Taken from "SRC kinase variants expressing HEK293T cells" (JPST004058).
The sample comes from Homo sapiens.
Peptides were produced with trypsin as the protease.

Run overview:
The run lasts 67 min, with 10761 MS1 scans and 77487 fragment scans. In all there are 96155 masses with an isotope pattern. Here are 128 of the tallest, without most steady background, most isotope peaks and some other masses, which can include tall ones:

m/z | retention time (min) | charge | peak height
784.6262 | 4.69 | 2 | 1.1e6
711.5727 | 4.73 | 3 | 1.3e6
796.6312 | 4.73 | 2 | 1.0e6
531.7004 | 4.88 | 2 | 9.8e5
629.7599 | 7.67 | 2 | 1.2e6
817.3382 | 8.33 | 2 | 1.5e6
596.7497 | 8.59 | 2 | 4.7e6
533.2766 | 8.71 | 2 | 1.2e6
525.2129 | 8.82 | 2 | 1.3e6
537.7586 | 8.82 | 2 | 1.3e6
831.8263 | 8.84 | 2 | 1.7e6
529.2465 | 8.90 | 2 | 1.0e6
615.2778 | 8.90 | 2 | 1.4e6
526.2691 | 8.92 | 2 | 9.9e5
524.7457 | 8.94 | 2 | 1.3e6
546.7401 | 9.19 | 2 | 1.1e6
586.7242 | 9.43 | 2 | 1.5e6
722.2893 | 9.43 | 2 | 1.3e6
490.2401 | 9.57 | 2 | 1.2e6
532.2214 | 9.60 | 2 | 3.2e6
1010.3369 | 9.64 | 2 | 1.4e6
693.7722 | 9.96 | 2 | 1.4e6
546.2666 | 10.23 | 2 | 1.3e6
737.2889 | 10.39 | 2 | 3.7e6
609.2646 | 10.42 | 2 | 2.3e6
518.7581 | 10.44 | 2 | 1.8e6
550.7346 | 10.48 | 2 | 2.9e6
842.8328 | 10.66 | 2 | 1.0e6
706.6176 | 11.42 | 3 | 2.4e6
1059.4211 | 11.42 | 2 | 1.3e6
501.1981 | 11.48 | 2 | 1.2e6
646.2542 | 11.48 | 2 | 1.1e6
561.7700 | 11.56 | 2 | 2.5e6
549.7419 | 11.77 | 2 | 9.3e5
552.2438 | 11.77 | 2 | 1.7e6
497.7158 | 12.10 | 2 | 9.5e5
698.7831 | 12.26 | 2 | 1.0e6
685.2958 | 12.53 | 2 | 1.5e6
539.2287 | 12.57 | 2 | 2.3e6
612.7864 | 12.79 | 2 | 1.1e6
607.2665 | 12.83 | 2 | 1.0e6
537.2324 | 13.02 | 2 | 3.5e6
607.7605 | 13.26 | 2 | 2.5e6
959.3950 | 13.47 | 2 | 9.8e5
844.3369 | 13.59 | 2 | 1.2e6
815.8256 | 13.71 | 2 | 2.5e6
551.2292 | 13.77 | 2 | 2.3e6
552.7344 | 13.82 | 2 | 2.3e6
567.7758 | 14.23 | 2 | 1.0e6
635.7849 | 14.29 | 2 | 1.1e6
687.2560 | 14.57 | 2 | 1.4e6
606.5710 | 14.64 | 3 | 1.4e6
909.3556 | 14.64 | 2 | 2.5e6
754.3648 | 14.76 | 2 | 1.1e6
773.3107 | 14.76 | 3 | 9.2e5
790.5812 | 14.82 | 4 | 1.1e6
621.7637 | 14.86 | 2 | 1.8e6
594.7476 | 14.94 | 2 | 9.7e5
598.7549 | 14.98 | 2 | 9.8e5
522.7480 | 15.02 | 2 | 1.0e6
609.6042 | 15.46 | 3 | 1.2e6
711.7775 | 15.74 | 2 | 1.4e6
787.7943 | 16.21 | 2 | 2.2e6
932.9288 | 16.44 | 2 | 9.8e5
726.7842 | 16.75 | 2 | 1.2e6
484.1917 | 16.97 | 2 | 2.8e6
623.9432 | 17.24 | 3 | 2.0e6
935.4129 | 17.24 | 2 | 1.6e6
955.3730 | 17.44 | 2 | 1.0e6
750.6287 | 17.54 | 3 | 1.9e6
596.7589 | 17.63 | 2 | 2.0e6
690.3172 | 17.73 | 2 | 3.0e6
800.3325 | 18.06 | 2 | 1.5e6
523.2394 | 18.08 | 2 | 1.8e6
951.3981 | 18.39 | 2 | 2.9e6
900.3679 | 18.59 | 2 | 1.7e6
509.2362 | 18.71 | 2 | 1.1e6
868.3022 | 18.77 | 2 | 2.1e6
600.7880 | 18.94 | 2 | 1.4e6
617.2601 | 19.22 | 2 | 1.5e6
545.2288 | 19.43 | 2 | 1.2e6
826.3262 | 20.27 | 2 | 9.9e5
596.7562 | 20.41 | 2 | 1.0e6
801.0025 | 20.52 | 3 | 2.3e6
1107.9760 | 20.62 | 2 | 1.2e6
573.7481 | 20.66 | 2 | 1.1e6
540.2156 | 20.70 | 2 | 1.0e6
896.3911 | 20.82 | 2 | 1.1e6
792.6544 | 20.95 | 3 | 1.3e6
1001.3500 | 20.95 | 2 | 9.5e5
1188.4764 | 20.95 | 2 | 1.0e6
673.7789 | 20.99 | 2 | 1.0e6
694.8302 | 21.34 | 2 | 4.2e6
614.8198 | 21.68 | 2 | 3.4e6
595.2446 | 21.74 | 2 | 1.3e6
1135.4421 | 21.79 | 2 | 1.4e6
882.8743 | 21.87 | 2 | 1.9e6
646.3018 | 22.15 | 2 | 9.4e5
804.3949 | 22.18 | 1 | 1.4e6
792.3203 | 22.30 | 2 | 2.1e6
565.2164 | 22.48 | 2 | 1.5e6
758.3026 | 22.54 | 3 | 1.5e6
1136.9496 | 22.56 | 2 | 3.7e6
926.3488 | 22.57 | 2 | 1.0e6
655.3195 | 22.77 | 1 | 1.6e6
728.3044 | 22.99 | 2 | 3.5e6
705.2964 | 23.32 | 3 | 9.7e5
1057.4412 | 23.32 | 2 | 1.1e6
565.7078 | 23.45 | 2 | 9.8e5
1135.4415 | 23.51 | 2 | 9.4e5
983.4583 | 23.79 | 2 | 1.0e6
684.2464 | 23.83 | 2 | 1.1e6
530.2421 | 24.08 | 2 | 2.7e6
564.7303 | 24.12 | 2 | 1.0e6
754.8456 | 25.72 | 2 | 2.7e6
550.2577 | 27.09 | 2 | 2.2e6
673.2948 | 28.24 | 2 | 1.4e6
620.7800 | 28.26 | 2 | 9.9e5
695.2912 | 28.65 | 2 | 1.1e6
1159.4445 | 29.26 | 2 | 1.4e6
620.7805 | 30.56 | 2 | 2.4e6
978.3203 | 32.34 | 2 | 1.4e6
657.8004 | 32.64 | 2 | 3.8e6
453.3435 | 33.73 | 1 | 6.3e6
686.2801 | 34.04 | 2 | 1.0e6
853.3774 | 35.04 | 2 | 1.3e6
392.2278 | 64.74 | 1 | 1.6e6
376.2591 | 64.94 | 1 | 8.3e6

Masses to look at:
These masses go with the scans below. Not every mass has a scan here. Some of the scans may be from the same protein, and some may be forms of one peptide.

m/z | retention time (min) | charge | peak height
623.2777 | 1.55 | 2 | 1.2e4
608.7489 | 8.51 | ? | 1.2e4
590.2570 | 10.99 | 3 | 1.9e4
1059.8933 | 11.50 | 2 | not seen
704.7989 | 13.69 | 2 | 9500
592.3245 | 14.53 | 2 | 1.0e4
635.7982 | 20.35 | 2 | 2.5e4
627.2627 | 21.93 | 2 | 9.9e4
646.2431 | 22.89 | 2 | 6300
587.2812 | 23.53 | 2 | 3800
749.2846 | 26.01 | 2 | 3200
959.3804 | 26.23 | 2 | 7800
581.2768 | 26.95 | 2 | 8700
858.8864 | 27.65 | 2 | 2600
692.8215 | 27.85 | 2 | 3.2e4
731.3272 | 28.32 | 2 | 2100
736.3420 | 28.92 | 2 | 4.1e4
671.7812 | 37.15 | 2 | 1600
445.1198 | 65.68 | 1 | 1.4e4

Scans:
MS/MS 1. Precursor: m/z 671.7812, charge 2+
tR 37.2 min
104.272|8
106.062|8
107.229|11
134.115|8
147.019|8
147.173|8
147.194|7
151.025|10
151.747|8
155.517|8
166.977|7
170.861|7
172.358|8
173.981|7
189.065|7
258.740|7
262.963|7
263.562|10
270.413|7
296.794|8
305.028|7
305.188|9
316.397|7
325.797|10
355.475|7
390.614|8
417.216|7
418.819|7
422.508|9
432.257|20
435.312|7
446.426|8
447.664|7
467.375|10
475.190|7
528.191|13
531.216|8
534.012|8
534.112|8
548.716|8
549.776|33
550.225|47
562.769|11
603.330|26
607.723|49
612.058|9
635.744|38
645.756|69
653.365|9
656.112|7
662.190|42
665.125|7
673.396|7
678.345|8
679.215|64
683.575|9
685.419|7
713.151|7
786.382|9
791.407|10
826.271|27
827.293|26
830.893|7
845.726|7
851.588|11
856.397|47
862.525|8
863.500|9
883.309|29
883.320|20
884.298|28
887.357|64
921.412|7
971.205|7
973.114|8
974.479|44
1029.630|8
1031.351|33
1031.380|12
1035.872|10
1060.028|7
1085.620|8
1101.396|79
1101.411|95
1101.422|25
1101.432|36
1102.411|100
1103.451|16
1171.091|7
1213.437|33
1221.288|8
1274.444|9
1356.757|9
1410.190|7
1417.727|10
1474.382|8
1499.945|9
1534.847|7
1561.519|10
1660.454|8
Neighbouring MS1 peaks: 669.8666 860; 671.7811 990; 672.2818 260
Rank 1: LQAFGFC[+57.0215]EY[+79.9663]K [highly likely]
Fragment matches: 662.190 is y4-17; 679.215 is y4; 826.271 is y5; 883.309 is y6; 1101.411 is y8; 1102.411 is y8 isotope

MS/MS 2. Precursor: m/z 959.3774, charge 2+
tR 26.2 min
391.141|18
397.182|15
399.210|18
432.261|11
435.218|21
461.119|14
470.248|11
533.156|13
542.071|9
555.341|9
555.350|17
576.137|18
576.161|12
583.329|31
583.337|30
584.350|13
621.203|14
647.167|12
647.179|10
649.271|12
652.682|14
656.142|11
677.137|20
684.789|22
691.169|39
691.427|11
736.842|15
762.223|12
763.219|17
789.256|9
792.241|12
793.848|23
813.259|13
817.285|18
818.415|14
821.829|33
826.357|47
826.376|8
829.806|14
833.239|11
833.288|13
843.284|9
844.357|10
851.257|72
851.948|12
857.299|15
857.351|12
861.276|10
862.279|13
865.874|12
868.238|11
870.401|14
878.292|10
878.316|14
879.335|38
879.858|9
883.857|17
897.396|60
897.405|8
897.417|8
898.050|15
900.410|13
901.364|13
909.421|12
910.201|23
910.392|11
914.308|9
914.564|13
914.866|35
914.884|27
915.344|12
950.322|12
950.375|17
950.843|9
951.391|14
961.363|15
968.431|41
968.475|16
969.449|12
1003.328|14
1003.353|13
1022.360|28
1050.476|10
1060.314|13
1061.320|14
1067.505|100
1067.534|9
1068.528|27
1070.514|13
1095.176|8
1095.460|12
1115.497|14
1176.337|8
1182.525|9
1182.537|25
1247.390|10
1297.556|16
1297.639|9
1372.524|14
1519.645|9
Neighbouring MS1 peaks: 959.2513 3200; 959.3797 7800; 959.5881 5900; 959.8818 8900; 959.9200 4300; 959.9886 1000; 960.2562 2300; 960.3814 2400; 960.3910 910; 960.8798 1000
Rank 1: RNQAIY[+79.9663]AAVDDDDDDAA [almost certain]
Fragment matches: 391.141 is y4; 399.210 is b3; 470.248 is b4; 583.329 is b5; 621.203 is y6; 649.271 is b11(2+); 821.829 is b14(2+); 826.357 is b6; 833.239 is y8-18; 851.257 is y8; 879.335 is b15(2+); 897.396 is b7; 910.392 is precursor-98(2+); 914.866 is b16(2+); 950.322 is y9; 950.375 is precursor-18(2+); 951.391 is b8-17; 968.431 is b8; 1003.353 is y10-18; 1050.476 is b9-17; 1067.505 is b9; 1182.525 is b10; 1297.556 is b11

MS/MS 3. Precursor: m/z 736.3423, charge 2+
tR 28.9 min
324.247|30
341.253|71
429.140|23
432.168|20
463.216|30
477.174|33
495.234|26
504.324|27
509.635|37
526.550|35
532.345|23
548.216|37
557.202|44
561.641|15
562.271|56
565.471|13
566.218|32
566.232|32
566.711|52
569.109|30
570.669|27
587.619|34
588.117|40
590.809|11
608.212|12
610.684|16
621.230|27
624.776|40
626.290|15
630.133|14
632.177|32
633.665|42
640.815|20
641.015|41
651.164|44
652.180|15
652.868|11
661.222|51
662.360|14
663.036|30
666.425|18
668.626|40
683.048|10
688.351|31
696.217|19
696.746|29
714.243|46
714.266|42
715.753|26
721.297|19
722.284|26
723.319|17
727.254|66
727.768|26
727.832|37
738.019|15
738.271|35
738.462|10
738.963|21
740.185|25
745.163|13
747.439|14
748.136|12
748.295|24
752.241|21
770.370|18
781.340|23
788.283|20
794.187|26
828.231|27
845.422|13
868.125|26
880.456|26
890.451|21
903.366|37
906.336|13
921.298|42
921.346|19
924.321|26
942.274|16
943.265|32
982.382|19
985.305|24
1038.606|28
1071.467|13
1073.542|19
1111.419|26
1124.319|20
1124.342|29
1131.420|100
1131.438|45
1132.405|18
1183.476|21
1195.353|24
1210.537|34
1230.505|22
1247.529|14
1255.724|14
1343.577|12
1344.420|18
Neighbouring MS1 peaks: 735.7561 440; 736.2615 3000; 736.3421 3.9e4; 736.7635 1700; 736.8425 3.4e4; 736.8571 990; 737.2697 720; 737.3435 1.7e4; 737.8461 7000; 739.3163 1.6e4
Rank 1: KLVPLDY[+79.9663]GEDDK [almost certain]
Fragment matches: 341.253 is b3; 557.202 is y9-18(2+); 566.218 is y9(2+); 666.425 is b6; 727.832 is precursor-17(2+); 921.298 is y7; 1131.420 is y9; 1210.537 is b10; 1230.505 is y10; 1343.577 is y11

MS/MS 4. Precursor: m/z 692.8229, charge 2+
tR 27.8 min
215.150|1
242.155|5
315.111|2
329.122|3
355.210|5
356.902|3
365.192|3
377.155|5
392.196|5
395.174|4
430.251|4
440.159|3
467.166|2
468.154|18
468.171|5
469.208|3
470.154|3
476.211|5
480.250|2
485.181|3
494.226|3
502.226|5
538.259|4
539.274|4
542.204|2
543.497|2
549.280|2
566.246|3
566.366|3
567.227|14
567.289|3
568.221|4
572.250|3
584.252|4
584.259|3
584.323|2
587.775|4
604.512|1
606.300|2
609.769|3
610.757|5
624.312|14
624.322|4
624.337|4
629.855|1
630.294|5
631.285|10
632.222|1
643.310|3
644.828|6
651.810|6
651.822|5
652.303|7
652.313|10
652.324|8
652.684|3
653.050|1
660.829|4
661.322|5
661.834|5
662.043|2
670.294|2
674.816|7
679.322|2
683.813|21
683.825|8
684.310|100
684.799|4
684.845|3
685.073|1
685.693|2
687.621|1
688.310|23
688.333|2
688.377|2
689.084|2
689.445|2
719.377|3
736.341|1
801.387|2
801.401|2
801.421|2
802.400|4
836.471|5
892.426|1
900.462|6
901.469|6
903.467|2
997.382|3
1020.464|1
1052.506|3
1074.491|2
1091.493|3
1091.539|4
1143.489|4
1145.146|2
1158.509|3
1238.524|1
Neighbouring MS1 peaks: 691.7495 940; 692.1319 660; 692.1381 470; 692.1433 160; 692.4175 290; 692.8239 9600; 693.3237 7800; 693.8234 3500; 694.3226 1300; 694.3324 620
Rank 1: QLY[+79.9663]VLGHEAM[+15.9949]K [almost certain]
Fragment matches: 242.155 is b2; 365.192 is y3; 392.196 is y7-18(2+); 467.166 is b3-18; 468.154 is b3-17; 476.211 is y4-18; 485.181 is b3; 494.226 is y4; 502.226 is b8-17(2+); 566.246 is b4-18; 567.227 is b4-17; 567.289 is y5-64; 572.250 is y9(2+); 584.252 is b4; 610.757 is b10-18(2+); 624.312 is y6-64; 631.285 is y5; 670.294 is y6-18; 679.322 is b5-18; 683.813 is precursor-18(2+); 684.310 is precursor-17(2+); 688.310 is y6; 736.341 is b6-18; 801.387 is y7; 900.462 is y8; 901.469 is y8 isotope; 1020.464 is b8; 1091.493 is b9; 1143.489 is y9; 1238.524 is b10

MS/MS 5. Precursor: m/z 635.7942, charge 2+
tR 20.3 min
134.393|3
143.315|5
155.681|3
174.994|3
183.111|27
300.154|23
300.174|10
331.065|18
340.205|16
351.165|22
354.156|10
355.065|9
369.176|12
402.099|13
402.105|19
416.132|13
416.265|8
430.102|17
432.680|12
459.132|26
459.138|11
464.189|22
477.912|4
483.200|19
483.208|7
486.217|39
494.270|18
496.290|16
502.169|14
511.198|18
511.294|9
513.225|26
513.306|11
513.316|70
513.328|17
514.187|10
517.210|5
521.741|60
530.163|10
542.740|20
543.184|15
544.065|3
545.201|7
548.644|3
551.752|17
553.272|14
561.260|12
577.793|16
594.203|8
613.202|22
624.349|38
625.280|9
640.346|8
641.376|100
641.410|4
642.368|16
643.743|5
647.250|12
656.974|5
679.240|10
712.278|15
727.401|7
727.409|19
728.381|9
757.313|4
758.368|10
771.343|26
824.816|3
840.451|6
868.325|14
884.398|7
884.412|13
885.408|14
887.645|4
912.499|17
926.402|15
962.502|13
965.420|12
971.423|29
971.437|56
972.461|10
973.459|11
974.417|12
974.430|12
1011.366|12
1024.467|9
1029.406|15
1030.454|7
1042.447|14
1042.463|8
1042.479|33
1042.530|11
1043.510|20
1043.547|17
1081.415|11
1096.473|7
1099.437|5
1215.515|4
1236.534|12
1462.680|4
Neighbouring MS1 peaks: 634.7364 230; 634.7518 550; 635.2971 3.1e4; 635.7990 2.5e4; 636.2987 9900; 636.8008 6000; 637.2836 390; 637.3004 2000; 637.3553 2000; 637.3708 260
Rank 1: EVASY[+79.9663]QPLQR [almost certain]
Fragment matches: 300.154 is b3; 369.176 is b4-18; 402.105 is internal-ASY[+79.9663]; 416.265 is y3; 459.132 is internal-SY[+79.9663]Q; 486.217 is y7(2+); 496.290 is y4-17; 513.225 is y8-17(2+); 513.316 is y4; 521.741 is y8(2+); 530.163 is internal-ASY[+79.9663]Q; 624.349 is y5-17; 641.376 is y5; 884.398 is y6; 971.437 is y7; 1024.467 is y8-18; 1042.479 is y8; 1096.473 is b9

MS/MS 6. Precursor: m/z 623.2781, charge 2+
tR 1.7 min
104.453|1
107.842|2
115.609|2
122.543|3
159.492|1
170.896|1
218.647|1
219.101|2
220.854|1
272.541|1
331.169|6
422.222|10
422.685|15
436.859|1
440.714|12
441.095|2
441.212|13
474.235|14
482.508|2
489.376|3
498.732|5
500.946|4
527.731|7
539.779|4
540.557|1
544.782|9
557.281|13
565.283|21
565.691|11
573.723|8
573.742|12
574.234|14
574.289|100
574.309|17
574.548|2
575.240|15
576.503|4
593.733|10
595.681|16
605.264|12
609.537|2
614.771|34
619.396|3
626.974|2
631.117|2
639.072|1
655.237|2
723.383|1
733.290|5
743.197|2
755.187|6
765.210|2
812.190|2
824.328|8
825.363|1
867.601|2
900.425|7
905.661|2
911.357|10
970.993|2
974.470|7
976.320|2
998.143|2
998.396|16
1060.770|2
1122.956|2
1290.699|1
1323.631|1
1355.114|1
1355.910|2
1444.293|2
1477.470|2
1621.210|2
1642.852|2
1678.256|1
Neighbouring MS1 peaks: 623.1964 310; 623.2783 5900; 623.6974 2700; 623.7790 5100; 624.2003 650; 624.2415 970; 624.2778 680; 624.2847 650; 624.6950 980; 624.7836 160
Rank 1: SSRPAS[+79.9663]ASSSTK [about even] / SSRPASAS[+79.9663]SSTK [less likely] / S[+79.9663]SRPASASSSTK [less likely]
The fragments leave the site open.
Fragment matches (top candidate): 331.169 is b3; 422.222 is y4; 527.731 is y10-17(2+); 574.289 is precursor-98(2+); 614.771 is precursor-17(2+); 824.328 is b8; 900.425 is b10-98; 911.357 is b9; 998.396 is b10

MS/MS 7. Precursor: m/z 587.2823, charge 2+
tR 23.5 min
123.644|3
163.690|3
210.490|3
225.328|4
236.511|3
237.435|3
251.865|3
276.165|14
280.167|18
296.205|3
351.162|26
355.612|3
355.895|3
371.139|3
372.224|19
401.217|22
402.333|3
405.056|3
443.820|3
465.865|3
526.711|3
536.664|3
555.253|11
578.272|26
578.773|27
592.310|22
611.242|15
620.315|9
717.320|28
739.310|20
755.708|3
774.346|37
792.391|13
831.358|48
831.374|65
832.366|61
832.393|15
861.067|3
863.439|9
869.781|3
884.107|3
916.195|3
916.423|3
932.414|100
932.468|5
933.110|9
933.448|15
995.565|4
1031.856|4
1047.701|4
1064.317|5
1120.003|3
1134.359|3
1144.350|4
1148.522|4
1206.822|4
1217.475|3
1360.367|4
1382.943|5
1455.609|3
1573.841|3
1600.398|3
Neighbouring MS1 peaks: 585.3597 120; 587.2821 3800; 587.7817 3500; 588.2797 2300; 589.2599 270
Rank 1: GALTGGYYDTR [almost certain]
Fragment matches: 276.165 is y2; 578.272 is precursor-18(2+); 578.773 is precursor-17(2+); 592.310 is a7; 620.315 is b7; 717.320 is y5; 774.346 is y6; 831.358 is y7; 932.414 is y8

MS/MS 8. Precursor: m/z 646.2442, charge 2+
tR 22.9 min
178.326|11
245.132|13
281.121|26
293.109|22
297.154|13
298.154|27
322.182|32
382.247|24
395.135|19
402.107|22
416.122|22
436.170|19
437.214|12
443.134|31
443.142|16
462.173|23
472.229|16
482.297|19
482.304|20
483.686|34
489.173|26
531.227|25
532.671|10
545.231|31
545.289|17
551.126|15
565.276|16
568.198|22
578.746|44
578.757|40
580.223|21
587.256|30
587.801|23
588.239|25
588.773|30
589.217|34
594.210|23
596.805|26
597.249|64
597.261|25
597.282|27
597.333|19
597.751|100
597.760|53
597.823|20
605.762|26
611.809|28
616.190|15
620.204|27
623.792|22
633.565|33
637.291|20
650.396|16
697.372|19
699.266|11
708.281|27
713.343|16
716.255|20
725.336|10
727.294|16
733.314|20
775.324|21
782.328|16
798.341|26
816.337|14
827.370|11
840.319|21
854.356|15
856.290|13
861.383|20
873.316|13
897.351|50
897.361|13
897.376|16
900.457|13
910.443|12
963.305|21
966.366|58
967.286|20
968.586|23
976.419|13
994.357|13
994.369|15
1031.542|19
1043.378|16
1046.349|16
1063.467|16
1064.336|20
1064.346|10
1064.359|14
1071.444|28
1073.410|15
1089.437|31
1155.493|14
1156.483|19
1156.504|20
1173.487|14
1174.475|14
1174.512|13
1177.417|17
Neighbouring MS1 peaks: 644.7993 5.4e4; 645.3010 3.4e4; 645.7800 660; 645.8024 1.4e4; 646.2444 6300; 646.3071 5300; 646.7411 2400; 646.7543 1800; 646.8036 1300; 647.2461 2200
Rank 1: NLS[+79.9663]GDC[+57.0215]QDFR [almost certain]
Fragment matches: 297.154 is b3-98; 322.182 is y2; 395.135 is b3; 437.214 is y3; 483.686 is y8-98(2+); 532.671 is y8(2+); 565.276 is y4; 580.223 is y9-18(2+); 589.217 is y9(2+); 597.249 is precursor-98(2+); 708.281 is y5-17; 840.319 is y6; 897.351 is y7; 966.366 is y8-98; 1046.349 is y8-18; 1064.346 is y8; 1177.417 is y9

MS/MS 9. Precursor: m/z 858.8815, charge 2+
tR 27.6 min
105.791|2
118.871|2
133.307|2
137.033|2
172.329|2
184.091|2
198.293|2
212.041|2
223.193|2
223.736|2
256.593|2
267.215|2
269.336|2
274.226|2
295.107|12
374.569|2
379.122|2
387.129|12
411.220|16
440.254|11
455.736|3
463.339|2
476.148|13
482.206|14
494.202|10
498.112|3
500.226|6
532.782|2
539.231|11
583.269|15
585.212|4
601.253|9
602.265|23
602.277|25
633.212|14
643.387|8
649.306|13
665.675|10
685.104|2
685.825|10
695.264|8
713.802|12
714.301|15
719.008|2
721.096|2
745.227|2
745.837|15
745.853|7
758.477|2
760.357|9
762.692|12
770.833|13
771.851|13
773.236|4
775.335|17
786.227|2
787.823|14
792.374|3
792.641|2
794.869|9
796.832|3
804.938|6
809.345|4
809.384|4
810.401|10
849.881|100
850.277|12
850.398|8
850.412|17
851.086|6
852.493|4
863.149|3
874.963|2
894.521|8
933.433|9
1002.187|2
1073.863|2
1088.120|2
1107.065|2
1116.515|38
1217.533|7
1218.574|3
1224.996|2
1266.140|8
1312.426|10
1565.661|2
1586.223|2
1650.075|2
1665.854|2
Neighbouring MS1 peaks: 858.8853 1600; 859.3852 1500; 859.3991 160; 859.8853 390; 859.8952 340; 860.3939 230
Rank 1: EPC[+57.0215]ITPSGITY[+79.9663]DRK [about even]
Fragment matches: 387.129 is b3; 482.206 is b4-18; 500.226 is b4; 601.253 is b5; 745.837 is y12(2+); 849.881 is precursor-18(2+); 1116.515 is y9; 1217.533 is y10

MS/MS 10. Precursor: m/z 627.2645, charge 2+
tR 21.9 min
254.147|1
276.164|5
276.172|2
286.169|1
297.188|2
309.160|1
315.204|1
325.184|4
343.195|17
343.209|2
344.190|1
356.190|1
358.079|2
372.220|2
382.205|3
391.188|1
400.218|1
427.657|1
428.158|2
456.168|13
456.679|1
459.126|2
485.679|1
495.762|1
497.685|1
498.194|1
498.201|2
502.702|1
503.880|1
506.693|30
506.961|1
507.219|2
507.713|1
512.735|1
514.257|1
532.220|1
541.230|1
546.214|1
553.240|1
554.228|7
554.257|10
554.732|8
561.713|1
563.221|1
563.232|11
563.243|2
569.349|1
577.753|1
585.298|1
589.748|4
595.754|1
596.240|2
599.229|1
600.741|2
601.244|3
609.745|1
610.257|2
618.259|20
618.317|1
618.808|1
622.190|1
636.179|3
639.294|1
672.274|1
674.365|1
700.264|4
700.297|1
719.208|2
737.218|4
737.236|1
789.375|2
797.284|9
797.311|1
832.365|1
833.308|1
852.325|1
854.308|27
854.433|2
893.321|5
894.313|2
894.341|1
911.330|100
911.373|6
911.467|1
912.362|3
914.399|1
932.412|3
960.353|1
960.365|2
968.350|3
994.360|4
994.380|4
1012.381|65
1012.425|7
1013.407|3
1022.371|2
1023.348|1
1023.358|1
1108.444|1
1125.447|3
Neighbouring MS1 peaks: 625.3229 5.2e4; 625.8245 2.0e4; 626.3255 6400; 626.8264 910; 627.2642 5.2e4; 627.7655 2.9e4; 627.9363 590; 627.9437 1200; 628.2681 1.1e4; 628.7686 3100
Compared with scan 7, the neutral mass is about 79.96 Da heavier. The peaks in common include scan 7's y2. Moved by the same mass: that scan's b7 to 700.264, y5 to 797.284, y6 to 854.308, y7 to 911.330, y8 to 1012.381.
Rank 1: GALTGGY[+79.9663]YDTR [almost certain]
Fragment matches: 276.164 is y2; 315.204 is a4; 325.184 is b4-18; 343.195 is b4; 358.079 is internal-GGY[+79.9663]; 372.220 is a5; 382.205 is b5-18; 391.188 is y3; 400.218 is b5; 427.657 is y6(2+); 456.168 is y7(2+); 459.126 is internal-TGGY[+79.9663]; 497.685 is y8-18(2+); 506.693 is y8(2+); 554.228 is y9-18(2+); 554.257 is y4; 554.732 is y9-18(2+) isotope; 563.232 is y9(2+); 589.748 is y10-18(2+); 618.259 is precursor-18(2+); 672.274 is a7; 700.264 is b7; 797.284 is y5; 854.308 is y6; 893.321 is y7-18; 894.313 is y7-17; 911.330 is y7; 960.353 is b9-18; 994.360 is y8-18; 1012.381 is y8; 1108.444 is y9-17; 1125.447 is y9

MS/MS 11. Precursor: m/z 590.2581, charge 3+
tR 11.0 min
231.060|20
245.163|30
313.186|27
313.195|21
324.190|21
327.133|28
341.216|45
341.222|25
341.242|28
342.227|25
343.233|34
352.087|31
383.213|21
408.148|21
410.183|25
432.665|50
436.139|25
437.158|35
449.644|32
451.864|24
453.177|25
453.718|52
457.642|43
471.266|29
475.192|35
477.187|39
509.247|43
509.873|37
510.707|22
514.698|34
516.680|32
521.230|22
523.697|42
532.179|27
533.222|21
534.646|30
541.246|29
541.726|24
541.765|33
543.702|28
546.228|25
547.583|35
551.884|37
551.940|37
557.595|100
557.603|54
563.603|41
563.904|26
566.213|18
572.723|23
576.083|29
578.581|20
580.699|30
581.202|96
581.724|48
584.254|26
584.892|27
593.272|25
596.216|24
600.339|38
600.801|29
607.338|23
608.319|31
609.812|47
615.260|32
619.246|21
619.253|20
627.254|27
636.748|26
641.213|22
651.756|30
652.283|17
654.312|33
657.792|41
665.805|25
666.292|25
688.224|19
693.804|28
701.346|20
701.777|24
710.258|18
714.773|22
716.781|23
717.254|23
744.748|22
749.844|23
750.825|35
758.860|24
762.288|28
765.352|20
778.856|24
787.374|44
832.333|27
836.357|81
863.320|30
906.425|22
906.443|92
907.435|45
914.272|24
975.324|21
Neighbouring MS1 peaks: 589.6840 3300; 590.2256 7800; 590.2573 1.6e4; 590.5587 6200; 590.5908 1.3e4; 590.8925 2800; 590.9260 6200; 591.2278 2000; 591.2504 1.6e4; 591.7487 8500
Rank 1: unassigned

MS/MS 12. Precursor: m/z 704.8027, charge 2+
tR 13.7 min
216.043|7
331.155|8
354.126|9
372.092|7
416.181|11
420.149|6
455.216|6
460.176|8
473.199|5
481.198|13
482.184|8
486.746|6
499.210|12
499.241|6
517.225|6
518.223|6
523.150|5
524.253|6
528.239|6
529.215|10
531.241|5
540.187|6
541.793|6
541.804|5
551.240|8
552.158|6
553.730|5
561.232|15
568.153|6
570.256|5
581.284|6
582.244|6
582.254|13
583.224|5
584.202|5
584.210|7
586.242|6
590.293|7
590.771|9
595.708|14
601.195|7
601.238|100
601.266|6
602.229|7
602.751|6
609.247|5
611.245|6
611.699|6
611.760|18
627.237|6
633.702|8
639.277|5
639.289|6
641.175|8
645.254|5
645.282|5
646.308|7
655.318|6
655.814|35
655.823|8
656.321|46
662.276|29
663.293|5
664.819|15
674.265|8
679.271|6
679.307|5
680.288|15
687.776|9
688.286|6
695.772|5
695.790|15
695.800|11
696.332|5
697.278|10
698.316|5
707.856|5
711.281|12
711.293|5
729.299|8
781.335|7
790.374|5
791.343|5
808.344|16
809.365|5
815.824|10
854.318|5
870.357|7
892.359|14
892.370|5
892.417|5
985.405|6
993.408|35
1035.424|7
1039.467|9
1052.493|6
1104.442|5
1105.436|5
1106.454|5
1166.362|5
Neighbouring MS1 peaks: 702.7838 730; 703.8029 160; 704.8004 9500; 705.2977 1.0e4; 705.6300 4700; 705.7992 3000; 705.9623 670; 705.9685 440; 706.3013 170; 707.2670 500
Rank 1: ADTQTYQPY[+79.9663]NK [highly likely]
Fragment matches: 216.043 is imm(Y(ph)); 416.181 is b4; 499.210 is b5-18; 517.225 is b5; 561.232 is y8(2+); 583.224 is y4-18; 584.210 is y4-17; 601.238 is y4; 602.751 is y9-18(2+); 611.760 is y9(2+); 662.276 is b6-18; 680.288 is b6; 695.790 is precursor-18(2+); 729.299 is y5; 808.344 is b7; 892.359 is y6; 993.408 is y7; 1104.442 is y8-17; 1105.436 is y8-17 isotope

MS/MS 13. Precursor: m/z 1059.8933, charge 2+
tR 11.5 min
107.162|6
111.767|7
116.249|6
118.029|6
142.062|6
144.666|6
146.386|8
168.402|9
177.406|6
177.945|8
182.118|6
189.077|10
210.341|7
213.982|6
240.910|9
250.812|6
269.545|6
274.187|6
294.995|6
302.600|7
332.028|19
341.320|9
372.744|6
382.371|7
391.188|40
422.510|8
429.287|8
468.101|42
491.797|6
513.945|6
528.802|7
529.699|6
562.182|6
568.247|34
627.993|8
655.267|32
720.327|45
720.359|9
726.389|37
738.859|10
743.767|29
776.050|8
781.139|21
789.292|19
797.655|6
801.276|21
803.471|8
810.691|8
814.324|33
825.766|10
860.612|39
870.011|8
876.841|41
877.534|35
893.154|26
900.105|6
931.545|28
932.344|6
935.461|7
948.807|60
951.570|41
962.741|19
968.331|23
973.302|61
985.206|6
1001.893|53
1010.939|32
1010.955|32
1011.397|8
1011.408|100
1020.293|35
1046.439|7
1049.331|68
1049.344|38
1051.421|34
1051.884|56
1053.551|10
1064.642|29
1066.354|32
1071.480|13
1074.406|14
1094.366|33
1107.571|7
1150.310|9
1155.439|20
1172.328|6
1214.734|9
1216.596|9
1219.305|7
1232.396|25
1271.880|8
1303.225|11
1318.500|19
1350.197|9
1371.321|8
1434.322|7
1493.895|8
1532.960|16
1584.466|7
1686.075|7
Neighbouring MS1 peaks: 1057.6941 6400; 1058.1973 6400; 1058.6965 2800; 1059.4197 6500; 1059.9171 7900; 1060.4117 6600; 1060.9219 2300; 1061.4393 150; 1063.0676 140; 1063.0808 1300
Rank 1: GDVEGSQSQDEGEGS[+79.9663]GESER [about even]
Fragment matches: 391.188 is y3; 655.267 is b7-18; 801.276 is y7; 1318.500 is b13

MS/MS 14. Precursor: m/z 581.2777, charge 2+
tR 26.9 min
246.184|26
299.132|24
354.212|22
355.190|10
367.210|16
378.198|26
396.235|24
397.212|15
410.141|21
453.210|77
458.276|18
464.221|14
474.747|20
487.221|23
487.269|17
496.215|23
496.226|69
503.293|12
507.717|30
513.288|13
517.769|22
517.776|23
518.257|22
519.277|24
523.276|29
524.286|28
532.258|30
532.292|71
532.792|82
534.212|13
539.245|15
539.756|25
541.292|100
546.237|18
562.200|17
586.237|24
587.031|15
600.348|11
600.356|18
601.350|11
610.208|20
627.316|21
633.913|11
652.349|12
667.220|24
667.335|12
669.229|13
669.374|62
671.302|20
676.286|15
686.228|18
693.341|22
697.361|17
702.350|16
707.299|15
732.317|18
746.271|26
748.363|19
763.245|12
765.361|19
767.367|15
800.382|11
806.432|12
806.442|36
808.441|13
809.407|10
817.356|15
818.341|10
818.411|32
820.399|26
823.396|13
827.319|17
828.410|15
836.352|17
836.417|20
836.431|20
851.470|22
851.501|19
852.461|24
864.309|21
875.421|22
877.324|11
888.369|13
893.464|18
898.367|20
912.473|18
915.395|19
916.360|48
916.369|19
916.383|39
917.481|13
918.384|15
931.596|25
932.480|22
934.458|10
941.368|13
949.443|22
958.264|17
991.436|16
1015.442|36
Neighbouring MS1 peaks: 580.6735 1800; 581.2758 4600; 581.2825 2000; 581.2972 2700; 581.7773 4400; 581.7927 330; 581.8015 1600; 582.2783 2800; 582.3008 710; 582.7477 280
Rank 1: GLSHS[+79.9663]PWAVK [highly likely] / GLS[+79.9663]HSPWAVK [less likely]
The fragments leave the site open.
Fragment matches (top candidate): 246.184 is y2; 464.221 is b5-98; 487.221 is y8-18(2+); 496.226 is y8(2+); 503.293 is y4; 532.292 is precursor-98(2+); 532.792 is precursor-98(2+) isotope; 562.200 is b5; 600.348 is y5; 669.374 is y6-98; 806.432 is y7-98; 827.319 is b7-18; 888.369 is a8; 893.464 is y8-98; 898.367 is b8-18; 916.369 is b8; 991.436 is y8; 1015.442 is b9

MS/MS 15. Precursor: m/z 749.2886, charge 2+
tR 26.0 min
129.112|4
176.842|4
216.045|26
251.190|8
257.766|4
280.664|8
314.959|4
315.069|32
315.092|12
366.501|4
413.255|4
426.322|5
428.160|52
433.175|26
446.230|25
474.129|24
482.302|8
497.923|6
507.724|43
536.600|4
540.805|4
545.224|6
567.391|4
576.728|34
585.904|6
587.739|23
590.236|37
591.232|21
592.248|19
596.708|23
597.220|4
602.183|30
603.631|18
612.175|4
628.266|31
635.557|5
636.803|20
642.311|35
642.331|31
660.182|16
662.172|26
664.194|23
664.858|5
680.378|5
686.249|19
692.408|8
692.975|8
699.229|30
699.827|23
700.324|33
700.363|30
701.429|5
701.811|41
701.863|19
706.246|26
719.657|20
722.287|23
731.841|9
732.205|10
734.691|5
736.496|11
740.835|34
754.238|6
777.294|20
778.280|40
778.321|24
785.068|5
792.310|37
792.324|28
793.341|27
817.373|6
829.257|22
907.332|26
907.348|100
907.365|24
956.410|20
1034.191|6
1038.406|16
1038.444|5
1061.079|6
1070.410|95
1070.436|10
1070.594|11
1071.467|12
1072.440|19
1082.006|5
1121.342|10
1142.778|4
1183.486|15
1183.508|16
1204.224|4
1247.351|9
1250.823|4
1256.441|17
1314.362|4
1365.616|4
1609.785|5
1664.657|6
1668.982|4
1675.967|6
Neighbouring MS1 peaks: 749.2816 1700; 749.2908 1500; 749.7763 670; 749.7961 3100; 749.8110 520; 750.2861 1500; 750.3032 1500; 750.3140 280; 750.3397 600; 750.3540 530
Rank 1: Y[+79.9663]ALYDATY[+79.9663]ETK [highly likely]
Fragment matches: 216.045 is a1; 315.069 is b2; 428.160 is b3; 474.129 is internal-TY[+79.9663]E; 591.232 is b4; 592.248 is y9(2+); 706.246 is b5; 777.294 is b6; 792.324 is y6; 907.348 is y7; 1070.410 is y8; 1121.342 is b8; 1183.486 is y9

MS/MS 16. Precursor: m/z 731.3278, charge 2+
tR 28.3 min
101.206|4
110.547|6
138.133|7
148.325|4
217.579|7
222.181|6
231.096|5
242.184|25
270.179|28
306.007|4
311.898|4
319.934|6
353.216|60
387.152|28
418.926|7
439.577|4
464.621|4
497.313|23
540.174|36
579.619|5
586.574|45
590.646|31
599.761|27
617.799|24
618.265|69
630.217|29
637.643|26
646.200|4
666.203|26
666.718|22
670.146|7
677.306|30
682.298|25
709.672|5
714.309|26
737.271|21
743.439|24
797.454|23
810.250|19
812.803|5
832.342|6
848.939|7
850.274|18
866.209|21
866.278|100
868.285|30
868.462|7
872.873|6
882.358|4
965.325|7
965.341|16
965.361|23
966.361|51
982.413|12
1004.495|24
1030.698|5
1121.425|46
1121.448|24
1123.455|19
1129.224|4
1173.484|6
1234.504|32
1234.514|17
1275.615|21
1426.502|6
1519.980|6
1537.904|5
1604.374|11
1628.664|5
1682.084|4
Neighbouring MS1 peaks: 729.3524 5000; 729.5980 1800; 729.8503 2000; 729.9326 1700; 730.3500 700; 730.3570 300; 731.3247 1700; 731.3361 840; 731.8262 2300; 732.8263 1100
Rank 1: VQIGVVGGSDY[+79.9663]C[+57.0215]K [highly likely]
Fragment matches: 497.313 is b5; 797.454 is b9; 866.278 is y7; 965.341 is y8; 1121.425 is y10; 1234.514 is y11

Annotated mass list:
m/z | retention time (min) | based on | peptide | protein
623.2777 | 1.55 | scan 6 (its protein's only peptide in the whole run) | SSRPAS[+79.9663]ASSSTK (site uncertain) | NCOA6 (rests on one peptide)
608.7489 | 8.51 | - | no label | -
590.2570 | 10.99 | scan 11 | no label | -
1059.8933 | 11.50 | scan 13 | GDVEGSQSQDEGEGS[+79.9663]GESER (uncertain) | SMC3, if the peptide is right
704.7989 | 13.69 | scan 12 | ADTQTYQPY[+79.9663]NK | ERH
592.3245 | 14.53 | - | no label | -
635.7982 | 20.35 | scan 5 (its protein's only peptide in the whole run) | EVASY[+79.9663]QPLQR | NSUN6 (rests on one peptide)
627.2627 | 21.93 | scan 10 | GALTGGY[+79.9663]YDTR | SMC3
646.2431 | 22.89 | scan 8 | NLS[+79.9663]GDC[+57.0215]QDFR | MACF1
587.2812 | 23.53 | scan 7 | GALTGGYYDTR | SMC3
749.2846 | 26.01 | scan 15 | Y[+79.9663]ALYDATY[+79.9663]ETK | CFL1 (or a close relative)
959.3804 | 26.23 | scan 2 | RNQAIY[+79.9663]AAVDDDDDDAA | DBR1
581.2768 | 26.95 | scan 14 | GLSHS[+79.9663]PWAVK (site uncertain) | PBK
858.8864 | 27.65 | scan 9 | EPC[+57.0215]ITPSGITY[+79.9663]DRK (uncertain) | STUB1, if the peptide is right
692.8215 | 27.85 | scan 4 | QLY[+79.9663]VLGHEAM[+15.9949]K | UBA1
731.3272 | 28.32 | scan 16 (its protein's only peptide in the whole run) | VQIGVVGGSDY[+79.9663]C[+57.0215]K | PMM1 (rests on one peptide)
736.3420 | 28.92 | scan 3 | KLVPLDY[+79.9663]GEDDK | RBM25
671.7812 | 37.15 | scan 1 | LQAFGFC[+57.0215]EY[+79.9663]K | RBM25
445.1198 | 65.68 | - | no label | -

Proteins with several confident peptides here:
- Scans 1 and 3: 2 peptides of RNA-binding protein 25 (RBM25, P49756). These scans cover residues 126-135 and 711-722 of its 843 residues.